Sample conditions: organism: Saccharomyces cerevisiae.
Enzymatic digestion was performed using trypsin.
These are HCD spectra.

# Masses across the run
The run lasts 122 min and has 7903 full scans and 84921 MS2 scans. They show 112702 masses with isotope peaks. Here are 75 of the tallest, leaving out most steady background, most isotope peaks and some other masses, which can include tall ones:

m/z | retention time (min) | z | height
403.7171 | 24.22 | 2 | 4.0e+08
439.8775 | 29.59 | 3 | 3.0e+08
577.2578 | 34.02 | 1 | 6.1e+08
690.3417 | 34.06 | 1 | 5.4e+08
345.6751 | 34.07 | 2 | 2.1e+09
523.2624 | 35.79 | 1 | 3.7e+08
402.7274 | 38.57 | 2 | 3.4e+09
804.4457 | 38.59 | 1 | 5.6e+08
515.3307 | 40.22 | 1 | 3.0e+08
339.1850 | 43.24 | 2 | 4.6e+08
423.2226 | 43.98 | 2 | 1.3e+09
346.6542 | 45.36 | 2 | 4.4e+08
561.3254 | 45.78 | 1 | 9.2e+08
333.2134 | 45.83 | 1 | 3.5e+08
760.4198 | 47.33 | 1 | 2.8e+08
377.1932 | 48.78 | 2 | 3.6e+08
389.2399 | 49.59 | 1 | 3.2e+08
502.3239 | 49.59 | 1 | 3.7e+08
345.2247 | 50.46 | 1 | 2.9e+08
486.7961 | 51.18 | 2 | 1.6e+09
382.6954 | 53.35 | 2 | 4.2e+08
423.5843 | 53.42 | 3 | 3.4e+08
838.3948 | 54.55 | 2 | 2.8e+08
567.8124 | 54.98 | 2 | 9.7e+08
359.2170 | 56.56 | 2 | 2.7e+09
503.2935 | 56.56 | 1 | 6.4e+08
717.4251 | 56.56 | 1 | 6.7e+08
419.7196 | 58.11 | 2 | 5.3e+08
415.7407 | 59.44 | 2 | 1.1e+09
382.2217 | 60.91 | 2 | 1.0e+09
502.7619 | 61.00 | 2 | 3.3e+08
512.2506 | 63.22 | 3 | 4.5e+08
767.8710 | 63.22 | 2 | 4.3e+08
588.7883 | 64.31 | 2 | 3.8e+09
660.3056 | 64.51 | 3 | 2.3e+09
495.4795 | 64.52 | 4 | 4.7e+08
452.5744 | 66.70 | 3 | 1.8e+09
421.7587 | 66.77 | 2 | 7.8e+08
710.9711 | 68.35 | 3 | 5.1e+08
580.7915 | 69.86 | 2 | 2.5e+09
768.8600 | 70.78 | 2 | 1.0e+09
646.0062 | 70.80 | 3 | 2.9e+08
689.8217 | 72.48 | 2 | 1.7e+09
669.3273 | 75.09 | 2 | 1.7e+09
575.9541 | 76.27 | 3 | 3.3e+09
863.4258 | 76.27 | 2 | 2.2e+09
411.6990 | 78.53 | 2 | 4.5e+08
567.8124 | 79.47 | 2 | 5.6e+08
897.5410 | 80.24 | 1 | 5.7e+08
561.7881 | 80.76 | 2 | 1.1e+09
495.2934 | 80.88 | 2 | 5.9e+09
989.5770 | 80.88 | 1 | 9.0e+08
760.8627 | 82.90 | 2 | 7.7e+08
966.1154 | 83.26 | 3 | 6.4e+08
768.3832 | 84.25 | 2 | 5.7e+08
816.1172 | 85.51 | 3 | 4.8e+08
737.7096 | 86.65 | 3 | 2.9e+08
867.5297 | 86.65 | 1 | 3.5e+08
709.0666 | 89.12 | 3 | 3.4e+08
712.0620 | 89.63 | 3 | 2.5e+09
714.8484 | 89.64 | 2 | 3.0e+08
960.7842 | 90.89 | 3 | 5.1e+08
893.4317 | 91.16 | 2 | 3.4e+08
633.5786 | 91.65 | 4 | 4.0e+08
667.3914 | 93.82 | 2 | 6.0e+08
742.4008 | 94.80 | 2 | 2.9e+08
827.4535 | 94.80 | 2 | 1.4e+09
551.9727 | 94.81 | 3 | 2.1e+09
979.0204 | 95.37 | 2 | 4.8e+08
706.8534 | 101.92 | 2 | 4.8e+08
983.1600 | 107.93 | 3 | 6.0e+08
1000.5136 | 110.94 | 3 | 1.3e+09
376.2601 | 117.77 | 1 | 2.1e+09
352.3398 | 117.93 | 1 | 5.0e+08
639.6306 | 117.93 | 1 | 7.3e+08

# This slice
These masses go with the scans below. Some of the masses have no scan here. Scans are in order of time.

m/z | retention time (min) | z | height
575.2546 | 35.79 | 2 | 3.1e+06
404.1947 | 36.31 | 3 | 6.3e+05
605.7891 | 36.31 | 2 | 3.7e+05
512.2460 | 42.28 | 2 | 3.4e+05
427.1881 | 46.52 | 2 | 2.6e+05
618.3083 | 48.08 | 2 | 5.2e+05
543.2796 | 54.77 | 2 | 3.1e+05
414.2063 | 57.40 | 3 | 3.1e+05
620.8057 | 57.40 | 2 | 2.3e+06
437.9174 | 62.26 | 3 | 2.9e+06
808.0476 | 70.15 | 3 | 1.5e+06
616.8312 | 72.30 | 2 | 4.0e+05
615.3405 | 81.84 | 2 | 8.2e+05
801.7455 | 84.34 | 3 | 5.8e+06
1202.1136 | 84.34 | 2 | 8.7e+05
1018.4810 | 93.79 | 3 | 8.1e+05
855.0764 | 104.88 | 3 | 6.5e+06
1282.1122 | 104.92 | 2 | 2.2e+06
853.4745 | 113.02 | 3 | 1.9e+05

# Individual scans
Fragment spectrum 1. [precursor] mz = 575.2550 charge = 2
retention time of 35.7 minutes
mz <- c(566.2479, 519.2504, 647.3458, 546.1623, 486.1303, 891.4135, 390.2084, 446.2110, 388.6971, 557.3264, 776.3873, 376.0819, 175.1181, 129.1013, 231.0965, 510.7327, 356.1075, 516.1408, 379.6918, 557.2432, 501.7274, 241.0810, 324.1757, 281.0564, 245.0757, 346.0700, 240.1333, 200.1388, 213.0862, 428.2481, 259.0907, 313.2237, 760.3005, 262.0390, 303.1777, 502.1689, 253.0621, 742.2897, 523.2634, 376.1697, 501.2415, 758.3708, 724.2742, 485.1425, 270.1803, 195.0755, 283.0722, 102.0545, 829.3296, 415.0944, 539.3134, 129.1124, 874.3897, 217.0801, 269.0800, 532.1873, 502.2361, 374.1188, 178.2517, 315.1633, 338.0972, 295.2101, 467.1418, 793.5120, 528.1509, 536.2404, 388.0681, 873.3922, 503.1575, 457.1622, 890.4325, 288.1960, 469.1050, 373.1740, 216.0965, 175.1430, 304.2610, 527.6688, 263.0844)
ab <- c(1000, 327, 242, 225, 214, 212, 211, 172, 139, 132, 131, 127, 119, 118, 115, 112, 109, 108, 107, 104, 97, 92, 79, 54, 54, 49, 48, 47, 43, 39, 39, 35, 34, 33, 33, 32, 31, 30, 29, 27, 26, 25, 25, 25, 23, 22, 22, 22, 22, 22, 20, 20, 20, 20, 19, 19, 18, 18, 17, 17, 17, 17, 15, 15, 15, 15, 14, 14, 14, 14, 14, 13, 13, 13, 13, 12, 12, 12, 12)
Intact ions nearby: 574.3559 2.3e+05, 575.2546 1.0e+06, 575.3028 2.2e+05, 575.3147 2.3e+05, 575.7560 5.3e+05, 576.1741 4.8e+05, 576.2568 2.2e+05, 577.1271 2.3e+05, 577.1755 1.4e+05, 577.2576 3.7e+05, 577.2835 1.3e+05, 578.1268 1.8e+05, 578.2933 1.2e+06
Peak identities: y1 175.1181, y2 303.1777, y3 390.2084, y4 519.2504, y5 647.3458, y5(2+) 324.1757, y6 776.3873, y6(2+) 388.6971, y7 891.4135, y7(2+) 446.2110, y8(2+) 510.7327, b2 259.0907, b3 374.1188, b4 503.1575, b6 760.3005, y4-H2O 501.2415, y6-H2O 758.3708, y6-H2O(2+) 379.6918, y7-NH3 874.3897, y8-H2O(2+) 501.7274, b2-H2O 241.0810, b3-H2O 356.1075, b6-H2O 742.2897, a1 102.0545, a2 231.0965, parent-H2O(2+) 566.2479, SQ internal 216.0965, ES internal 217.0801, ED internal 245.0757, imm R 129.1124
Top candidate: EEDEKESQR
ID confidence: secure
Alternatives: -

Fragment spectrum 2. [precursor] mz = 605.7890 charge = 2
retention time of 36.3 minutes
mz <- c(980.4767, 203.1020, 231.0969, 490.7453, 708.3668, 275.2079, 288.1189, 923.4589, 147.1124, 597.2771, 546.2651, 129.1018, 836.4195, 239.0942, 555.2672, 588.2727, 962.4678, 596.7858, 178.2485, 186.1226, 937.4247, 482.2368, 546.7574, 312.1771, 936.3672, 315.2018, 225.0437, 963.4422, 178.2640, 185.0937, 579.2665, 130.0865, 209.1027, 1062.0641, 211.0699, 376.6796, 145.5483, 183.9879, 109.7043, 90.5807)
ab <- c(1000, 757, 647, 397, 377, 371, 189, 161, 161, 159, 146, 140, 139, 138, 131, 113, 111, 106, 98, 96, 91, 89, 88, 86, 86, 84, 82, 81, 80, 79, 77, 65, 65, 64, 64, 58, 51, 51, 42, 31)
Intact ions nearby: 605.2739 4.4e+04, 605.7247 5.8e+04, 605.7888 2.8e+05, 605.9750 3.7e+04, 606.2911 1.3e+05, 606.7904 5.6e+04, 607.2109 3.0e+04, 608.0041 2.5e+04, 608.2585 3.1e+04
Peak identities: y1 147.1124, y2 275.2079, y6 708.3668, y7 836.4195, y8 923.4589, y9 980.4767, y9(2+) 490.7453, y10(2+) 555.2672, b2 231.0969, b3 288.1189, b9 936.3672, y1-H2O 129.1018, y1-NH3 130.0865, y9-H2O 962.4678, y9-NH3 963.4422, y10-H2O(2+) 546.2651, y10-NH3(2+) 546.7574, a2 203.1020, parent-H2O(2+) 596.7858, parent-NH3(2+) 597.2771
Top candidate: TEGSQGNFDKK
ID confidence: secure
Alternatives: -

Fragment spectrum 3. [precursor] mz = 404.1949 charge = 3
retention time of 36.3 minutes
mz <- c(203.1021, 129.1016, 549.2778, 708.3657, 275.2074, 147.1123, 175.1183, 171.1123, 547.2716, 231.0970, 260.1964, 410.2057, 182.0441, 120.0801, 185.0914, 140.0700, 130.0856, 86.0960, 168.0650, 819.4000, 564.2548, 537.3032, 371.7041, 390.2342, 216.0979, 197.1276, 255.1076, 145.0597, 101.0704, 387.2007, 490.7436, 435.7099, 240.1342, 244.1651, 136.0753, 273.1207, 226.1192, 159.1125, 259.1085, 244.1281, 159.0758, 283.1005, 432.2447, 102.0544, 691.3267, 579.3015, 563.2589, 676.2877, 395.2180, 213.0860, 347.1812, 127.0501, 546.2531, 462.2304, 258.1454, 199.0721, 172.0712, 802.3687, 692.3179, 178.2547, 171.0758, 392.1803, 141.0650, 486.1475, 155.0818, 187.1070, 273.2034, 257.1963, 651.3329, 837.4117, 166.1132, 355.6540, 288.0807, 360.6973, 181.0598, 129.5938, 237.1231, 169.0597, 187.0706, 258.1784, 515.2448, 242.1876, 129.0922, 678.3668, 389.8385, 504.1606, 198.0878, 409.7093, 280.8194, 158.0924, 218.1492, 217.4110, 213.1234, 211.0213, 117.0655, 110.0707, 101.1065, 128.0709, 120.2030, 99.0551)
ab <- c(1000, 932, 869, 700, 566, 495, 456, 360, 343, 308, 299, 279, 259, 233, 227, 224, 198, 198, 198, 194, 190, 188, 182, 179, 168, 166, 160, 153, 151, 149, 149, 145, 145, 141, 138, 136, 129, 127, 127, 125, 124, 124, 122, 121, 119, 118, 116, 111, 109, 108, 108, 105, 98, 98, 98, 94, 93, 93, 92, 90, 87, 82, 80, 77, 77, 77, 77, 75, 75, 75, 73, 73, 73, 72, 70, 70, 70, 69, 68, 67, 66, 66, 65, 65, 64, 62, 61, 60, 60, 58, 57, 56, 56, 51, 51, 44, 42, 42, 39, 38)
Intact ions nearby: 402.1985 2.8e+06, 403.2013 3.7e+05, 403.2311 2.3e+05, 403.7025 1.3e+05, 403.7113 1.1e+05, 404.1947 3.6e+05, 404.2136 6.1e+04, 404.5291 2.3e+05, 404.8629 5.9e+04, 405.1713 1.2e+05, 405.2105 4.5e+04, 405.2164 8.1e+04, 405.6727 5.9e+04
Same neutral mass as scan 2, at another charge and at about the same time. The peaks in common include scan 2's b2, y1, y2, y6 and y9(2+).
Peak identities: y1 147.1123, y2 275.2074, y3 390.2342, y4 537.3032, y6 708.3657, y8(2+) 462.2304, y9(2+) 490.7436, b2 231.0970, y1-H2O 129.1016, y1-NH3 130.0856, y2-H2O 257.1963, y2-NH3 258.1784, y2-NH3(2+) 129.5938, y3-NH3(2+) 187.1070, y7-NH3 819.4000, y7-H2O(2+) 409.7093, y7-NH3(2+) 410.2057, y10-H2O(2+) 546.2531, b2-H2O 213.0860, a2 203.1021, GSQ-H2O internal 255.1076, GSQ internal 273.1207, imm Q 101.0704, imm K 101.1065, imm E 102.0544, imm F 120.0801
Top candidate: TEGSQGNFDKK
ID confidence: secure
Alternatives: -

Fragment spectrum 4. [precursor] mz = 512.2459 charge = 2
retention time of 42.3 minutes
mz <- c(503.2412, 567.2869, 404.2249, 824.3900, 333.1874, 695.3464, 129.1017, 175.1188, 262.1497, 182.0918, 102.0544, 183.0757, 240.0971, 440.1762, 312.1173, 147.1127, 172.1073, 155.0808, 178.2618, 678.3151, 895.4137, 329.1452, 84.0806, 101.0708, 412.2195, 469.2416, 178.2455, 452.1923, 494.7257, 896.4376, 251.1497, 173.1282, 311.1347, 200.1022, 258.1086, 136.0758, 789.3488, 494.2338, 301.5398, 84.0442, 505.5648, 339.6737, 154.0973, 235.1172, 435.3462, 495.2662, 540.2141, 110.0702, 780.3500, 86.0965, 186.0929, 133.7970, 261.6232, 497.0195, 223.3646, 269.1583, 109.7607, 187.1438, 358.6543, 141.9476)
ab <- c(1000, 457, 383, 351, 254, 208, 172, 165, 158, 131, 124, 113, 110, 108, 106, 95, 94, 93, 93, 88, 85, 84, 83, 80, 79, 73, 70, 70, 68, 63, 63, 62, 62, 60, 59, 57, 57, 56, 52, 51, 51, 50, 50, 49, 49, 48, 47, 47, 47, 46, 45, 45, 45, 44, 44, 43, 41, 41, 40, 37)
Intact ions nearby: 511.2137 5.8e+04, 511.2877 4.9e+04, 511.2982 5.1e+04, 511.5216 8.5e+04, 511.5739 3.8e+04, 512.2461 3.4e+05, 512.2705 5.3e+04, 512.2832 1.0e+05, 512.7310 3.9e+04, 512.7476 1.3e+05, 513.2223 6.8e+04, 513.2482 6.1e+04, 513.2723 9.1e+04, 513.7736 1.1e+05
Peak identities: y1 175.1188, y2 262.1497, y3 333.1874, y4 404.2249, y5 567.2869, y6 695.3464, y7 824.3900, b2 200.1022, b3 329.1452, y6-NH3 678.3151, b2-H2O 182.0918, b2-NH3 183.0757, b3-H2O 311.1347, b3-NH3 312.1173, b4-NH3 440.1762, a1 101.0708, a2 172.1073, parent-H2O(2+) 503.2412, EQ-H2O internal 240.0971, EQ internal 258.1086, imm E-H2O 84.0442, imm E 102.0544, imm Y 136.0758
Top candidate: QAEQYAASR
ID confidence: secure
Alternatives: -

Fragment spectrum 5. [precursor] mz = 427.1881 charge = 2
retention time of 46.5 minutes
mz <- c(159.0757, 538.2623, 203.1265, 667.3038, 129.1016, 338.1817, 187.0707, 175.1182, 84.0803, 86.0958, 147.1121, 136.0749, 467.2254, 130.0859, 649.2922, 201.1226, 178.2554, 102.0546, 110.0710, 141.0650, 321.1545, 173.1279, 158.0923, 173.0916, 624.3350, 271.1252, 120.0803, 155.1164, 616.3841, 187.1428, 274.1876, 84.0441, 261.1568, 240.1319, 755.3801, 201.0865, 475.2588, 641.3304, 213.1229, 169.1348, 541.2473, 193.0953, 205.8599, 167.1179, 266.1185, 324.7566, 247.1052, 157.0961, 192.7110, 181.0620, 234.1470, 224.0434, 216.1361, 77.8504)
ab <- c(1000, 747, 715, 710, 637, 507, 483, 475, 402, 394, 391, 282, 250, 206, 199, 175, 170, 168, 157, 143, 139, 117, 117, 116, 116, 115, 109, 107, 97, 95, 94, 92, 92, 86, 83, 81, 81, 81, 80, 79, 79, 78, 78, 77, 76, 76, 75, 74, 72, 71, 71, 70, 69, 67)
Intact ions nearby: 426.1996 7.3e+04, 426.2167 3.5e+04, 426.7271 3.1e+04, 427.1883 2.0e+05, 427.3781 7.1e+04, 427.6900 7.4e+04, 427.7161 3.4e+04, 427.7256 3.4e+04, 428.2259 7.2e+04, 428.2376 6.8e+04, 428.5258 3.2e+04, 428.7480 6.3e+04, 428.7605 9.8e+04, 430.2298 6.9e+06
Peak identities: y1 175.1182, y2 338.1817, y3 467.2254, y4 538.2623, y5 667.3038, b2 187.0707, y1-NH3 158.0923, y2-NH3 321.1545, y5-H2O 649.2922, a2 159.0757, AE-CO internal 173.0916, AE internal 201.0865, imm E-H2O 84.0441, imm E 102.0546, imm Y 136.0749
Top candidate: DAEAEYR
ID confidence: secure
Alternatives: -

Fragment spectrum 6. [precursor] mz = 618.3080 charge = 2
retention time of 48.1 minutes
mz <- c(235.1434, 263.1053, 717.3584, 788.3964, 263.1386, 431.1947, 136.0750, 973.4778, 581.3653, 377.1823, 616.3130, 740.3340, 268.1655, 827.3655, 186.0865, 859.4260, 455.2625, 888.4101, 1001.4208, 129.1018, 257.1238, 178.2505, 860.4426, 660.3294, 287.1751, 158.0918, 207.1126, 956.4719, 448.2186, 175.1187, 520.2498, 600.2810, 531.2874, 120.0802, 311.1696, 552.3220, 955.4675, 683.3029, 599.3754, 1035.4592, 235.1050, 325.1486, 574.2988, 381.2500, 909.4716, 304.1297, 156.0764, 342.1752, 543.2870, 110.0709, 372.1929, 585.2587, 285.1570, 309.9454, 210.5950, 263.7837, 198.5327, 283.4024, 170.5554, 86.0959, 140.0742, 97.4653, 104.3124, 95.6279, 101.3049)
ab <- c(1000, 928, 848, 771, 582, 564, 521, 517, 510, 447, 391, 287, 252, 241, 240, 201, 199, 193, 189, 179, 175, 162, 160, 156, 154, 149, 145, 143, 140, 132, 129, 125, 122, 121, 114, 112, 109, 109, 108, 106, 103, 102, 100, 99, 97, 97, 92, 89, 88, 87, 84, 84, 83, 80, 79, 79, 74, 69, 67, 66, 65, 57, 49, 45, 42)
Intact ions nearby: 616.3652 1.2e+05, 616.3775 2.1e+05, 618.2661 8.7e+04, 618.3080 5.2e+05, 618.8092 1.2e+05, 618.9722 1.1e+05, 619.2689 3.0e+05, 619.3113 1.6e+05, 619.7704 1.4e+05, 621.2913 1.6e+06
Peak identities: y2 263.1053, y4 431.1947, y6 616.3130, y7 717.3584, y8 788.3964, y9 859.4260, y10 973.4778, b2 263.1386, b3 377.1823, b4 448.2186, y10-CH4SO 909.4716, y10-H2O 955.4675, a2 235.1434, NA-CO internal 158.0918, NA internal 186.0865, NAA internal 257.1238, VNA internal 285.1570, imm Y 136.0750
Top candidate: YVNAATGKPAPM(ox)
ID confidence: secure
Alternatives: -

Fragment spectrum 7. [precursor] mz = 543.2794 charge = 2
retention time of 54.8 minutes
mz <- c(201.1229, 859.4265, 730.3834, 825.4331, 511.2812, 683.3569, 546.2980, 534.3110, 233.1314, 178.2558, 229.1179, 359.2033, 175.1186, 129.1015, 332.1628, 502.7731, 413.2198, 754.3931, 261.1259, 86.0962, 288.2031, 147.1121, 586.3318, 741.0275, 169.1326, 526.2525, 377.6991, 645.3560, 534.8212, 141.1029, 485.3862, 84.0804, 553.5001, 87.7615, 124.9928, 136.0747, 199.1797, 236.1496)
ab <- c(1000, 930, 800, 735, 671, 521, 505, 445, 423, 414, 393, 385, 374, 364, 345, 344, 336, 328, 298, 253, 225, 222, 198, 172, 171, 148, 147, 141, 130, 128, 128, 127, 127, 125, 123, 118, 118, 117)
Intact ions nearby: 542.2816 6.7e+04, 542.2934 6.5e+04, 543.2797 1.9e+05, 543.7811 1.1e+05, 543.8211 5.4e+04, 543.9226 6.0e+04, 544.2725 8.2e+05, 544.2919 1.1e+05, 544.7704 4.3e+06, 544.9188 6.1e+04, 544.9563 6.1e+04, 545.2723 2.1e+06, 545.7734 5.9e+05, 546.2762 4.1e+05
Peak identities: y1 175.1186, y2 288.2031, y5 546.2980, y6 683.3569, y7 754.3931, y7(2+) 377.6991, y8 825.4331, y8(2+) 413.2198, b2 261.1259, b3 332.1628, a2 233.1314, parent-CH4SO(2+) 511.2812, imm L/I 86.0962
Top candidate: M(ox)IAAHGNSLR
ID confidence: secure
Alternatives: -

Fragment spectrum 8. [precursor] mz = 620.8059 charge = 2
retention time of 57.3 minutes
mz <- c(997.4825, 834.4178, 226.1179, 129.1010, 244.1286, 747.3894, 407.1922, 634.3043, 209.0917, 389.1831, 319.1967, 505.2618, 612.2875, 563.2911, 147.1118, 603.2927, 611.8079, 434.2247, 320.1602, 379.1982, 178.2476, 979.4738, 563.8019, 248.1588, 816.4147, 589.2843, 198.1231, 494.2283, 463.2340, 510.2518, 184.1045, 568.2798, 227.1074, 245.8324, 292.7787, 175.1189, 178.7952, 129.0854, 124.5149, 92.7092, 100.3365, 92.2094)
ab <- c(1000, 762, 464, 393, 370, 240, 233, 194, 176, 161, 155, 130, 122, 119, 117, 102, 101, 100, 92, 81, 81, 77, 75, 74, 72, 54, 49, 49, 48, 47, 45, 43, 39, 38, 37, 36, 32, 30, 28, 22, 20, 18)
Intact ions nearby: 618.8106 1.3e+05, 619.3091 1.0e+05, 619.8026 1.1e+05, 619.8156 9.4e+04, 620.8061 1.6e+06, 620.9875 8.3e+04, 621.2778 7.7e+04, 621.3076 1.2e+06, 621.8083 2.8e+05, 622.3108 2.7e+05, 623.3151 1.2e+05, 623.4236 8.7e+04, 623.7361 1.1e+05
Peak identities: y1 147.1118, y2 248.1588, y3 319.1967, y4 434.2247, y5 505.2618, y6 634.3043, y7 747.3894, y8 834.4178, y9 997.4825, y10(2+) 563.2911, b2 244.1286, b3 407.1922, b4 494.2283, y1-H2O 129.1010, y8-H2O 816.4147, y9-H2O 979.4738, b2-H2O 226.1179, b3-H2O 389.1831, a3 379.1982, parent-H2O(2+) 611.8079, parent-NH3(2+) 612.2875
Top candidate: DKYSLEADATK
ID confidence: secure
Alternatives: -

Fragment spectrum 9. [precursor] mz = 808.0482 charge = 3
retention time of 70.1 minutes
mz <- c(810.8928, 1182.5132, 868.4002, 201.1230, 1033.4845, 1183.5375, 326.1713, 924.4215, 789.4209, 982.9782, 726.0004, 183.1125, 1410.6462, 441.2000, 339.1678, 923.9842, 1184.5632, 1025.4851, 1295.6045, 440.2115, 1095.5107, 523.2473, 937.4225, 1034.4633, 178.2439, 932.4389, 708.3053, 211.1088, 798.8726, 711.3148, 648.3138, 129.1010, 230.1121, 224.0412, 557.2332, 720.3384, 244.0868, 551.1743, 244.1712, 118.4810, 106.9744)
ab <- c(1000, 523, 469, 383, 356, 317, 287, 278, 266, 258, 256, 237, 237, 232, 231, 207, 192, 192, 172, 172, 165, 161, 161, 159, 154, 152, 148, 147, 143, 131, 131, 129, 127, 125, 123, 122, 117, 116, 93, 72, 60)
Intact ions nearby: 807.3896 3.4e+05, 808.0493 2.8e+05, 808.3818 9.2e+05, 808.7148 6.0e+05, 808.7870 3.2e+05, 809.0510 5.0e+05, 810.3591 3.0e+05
Peak identities: y7 937.4225, y9 1095.5107, y10 1182.5132, y11 1295.6045, y11(2+) 648.3138, y12 1410.6462, y14(2+) 810.8928, y15(2+) 868.4002, y16(2+) 932.4389, y17(2+) 982.9782, y18(2+) 1033.4845, y1-H2O 129.1010, b2-H2O 211.1088, b3-H2O 339.1678, b4-H2O 440.2115, b4-NH3 441.2000, a2 201.1230, QT internal 230.1121, DPL internal 326.1713
Top candidate: EVQTTQDPLDISASKTEEC[+71.0371]EK
ID confidence: probable
Alternatives: -

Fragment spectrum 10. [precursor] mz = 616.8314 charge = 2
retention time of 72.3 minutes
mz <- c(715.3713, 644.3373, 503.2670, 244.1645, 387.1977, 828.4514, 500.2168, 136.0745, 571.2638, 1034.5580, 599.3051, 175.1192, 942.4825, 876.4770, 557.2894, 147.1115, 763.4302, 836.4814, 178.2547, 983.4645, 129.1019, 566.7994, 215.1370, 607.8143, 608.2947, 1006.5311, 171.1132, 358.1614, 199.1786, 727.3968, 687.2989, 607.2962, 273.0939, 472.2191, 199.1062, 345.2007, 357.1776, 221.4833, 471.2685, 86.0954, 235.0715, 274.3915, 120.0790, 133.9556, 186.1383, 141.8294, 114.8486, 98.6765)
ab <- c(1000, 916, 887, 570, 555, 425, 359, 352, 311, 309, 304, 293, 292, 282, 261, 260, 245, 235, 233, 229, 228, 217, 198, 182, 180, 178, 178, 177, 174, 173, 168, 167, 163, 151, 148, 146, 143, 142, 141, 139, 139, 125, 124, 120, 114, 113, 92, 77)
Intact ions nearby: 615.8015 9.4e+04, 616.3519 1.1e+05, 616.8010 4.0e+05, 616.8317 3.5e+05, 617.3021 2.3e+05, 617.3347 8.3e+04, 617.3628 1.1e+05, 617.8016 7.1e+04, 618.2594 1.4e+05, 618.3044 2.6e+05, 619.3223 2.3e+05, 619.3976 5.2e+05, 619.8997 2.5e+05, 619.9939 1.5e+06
Peak identities: y1 147.1115, y2 244.1645, y8 876.4770, y10 1034.5580, b2 199.1062, b4 357.1776, b6 557.2894, y1-H2O 129.1019, a2 171.1132, parent-H2O(2+) 607.8143, imm L/I 86.0954
Top candidate: TPSALSM(ox)VSVPK
ID confidence: probable
Alternatives: -

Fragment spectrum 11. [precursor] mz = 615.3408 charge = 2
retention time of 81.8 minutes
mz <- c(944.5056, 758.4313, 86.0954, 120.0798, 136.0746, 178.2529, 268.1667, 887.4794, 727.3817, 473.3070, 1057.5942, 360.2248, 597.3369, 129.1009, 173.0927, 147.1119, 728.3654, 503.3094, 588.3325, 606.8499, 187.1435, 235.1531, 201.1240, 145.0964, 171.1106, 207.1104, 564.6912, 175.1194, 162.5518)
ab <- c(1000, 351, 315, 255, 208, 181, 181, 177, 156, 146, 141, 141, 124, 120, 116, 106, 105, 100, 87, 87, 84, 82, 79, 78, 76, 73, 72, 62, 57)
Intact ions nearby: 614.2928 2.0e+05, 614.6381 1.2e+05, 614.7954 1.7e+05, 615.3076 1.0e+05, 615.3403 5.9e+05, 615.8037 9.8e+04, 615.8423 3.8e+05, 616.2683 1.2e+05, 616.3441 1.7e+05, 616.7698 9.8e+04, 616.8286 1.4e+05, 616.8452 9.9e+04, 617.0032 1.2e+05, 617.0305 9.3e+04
Peak identities: y1 147.1119, y3 360.2248, y4 473.3070, y5 588.3325, y7 758.4313, y8 887.4794, y9 944.5056, y10 1057.5942, b2 173.0927, y1-H2O 129.1009, b3-H2O 268.1667, a2 145.0964, IG internal 171.1106, imm L/I 86.0954
Top candidate: ATIGEGLDINVK
ID confidence: secure
Alternatives: -

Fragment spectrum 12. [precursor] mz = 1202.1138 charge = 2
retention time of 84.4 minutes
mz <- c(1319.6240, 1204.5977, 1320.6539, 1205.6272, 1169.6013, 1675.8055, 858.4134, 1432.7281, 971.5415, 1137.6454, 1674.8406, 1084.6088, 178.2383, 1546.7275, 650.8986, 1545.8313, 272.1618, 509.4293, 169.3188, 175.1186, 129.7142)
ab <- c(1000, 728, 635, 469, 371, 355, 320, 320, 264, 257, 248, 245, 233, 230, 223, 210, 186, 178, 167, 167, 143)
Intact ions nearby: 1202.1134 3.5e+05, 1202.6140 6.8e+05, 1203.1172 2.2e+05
Peak identities: y1 175.1186, y11 1204.5977, y12 1319.6240, y13 1432.7281, y14 1545.8313, y15 1674.8406, b3 272.1618, b8 858.4134, b10 1084.6088
Top candidate: SALEAEKELLN[+0.9840]GQSAQGIITC[+71.0371]R
ID confidence: probable
Alternatives: -

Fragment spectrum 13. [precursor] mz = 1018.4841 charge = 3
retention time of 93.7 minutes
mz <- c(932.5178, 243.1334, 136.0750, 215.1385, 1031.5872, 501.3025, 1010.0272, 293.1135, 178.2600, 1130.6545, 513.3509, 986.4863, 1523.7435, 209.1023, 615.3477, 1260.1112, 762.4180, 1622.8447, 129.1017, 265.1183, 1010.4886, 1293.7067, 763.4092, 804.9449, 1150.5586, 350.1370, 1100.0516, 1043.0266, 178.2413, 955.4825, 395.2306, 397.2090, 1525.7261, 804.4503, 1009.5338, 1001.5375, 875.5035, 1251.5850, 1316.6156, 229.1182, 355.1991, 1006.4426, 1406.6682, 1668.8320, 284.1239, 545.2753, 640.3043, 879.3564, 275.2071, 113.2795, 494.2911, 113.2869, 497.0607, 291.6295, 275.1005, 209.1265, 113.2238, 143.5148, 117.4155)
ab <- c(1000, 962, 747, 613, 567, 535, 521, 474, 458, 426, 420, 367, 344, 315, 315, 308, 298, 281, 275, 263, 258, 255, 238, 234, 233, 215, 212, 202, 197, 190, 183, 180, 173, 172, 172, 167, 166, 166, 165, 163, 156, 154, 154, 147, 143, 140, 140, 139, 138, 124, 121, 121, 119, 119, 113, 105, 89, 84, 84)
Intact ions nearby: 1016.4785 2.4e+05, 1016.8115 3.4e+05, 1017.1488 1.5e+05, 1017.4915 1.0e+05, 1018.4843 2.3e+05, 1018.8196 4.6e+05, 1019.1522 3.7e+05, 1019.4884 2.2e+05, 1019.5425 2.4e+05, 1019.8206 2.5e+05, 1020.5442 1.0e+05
Peak identities: y2 275.2071, y4 501.3025, y5 615.3477, y6 762.4180, y7 875.5035, y8 932.5178, y9 1031.5872, y10 1130.6545, y11 1293.7067, y14 1622.8447, y23(2+) 1260.1112, b2 243.1334, y1-H2O 129.1017, y23-NH3(2+) 1251.5850, a2 215.1385, YT internal 265.1183, EY-H2O internal 275.1005, EY internal 293.1135, YEG internal 350.1370, PEK internal 355.1991, imm Y 136.0750
Top candidate: LEYEGYTDSSSQASNQYVVGLFNPEKK
ID confidence: probable
Alternatives: -

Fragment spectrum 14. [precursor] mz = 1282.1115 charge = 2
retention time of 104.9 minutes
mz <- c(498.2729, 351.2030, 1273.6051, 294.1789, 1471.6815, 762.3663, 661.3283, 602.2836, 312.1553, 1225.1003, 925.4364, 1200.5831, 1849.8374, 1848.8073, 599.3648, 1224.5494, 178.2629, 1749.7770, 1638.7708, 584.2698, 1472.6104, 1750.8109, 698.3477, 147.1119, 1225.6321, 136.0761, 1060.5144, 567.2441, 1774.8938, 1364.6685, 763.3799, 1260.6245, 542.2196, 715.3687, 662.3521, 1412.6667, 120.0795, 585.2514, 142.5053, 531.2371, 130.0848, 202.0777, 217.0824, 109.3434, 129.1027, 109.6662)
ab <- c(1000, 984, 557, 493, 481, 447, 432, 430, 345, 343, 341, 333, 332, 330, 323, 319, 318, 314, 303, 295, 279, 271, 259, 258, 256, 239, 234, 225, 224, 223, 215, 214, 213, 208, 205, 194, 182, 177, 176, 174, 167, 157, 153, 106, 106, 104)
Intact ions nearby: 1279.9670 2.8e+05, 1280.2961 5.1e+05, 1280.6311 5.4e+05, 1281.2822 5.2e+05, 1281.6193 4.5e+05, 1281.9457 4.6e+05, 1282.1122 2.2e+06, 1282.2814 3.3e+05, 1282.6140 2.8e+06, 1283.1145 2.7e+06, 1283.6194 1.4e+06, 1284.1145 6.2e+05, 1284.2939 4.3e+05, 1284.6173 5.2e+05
Peak identities: y1 147.1119, y2 294.1789, y3 351.2030, y4 498.2729, y5 661.3283, y7 925.4364, y9 1200.5831, y11 1471.6815, y13 1749.7770, y17(2+) 1060.5144, b2 217.0824, b5 531.2371, b6 602.2836, b7 715.3687, b14 1638.7708, y1-H2O 129.1027, y1-NH3 130.0848, b3-H2O 312.1553, b6-H2O 584.2698, b6-NH3 585.2514, b7-NH3 698.3477, parent-NH3(2+) 1273.6051, imm F 120.0795, imm Y 136.0761
Top candidate: DTLNSAIVYDRDFQYTYFGFK
ID confidence: secure
Alternatives: -

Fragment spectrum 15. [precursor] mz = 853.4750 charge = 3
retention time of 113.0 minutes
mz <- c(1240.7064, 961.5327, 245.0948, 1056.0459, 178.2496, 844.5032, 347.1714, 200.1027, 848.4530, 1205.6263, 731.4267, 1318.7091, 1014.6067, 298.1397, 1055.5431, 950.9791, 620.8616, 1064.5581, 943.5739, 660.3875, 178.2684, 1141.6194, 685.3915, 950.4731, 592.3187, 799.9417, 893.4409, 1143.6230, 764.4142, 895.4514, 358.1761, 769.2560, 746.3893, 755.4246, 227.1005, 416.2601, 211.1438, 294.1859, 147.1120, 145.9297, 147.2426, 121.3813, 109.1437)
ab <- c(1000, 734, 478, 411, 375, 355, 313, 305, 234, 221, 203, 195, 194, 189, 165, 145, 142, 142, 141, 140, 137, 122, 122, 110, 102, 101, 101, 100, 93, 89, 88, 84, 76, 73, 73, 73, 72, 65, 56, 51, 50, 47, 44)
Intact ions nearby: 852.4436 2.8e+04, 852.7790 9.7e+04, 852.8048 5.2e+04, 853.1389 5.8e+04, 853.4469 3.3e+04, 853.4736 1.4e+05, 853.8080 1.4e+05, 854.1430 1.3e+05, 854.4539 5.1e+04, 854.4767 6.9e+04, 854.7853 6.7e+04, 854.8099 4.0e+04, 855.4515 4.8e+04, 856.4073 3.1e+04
Peak identities: y4 416.2601, y6 660.3875, y7 731.4267, y8 844.5032, y9 943.5739, y10 1014.6067, y12 1240.7064, y12(2+) 620.8616, b7 685.3915, b8 848.4530, b9 961.5327, b11 1205.6263, b12 1318.7091, b11-CH4SO 1141.6194, LP internal 211.1438, PM(ox) internal 245.0948, PEA internal 298.1397
Top candidate: KGDTVAIYLPM(ox)IPEAVIAMLAVAR
ID confidence: probable
Alternatives: -

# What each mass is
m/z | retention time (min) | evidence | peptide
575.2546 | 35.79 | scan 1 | EEDEKESQR
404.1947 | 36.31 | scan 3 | TEGSQGNFDKK
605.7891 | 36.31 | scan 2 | TEGSQGNFDKK
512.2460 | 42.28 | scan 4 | QAEQYAASR
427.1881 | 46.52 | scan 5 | DAEAEYR
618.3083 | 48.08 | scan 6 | YVNAATGKPAPM(ox)
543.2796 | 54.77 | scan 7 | M(ox)IAAHGNSLR
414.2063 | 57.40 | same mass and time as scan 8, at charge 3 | DKYSLEADATK
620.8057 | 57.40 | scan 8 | DKYSLEADATK
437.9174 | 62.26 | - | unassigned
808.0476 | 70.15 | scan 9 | EVQTTQDPLDISASKTEEC[+71.0371]EK
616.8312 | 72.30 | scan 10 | TPSALSM(ox)VSVPK
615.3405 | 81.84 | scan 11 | ATIGEGLDINVK
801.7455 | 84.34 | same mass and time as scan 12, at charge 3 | SALEAEKELLN[+0.9840]GQSAQGIITC[+71.0371]R
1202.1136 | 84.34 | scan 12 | SALEAEKELLN[+0.9840]GQSAQGIITC[+71.0371]R
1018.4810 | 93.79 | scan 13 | LEYEGYTDSSSQASNQYVVGLFNPEKK
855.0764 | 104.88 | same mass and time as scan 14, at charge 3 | DTLNSAIVYDRDFQYTYFGFK
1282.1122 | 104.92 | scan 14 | DTLNSAIVYDRDFQYTYFGFK
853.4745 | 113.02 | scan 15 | KGDTVAIYLPM(ox)IPEAVIAMLAVAR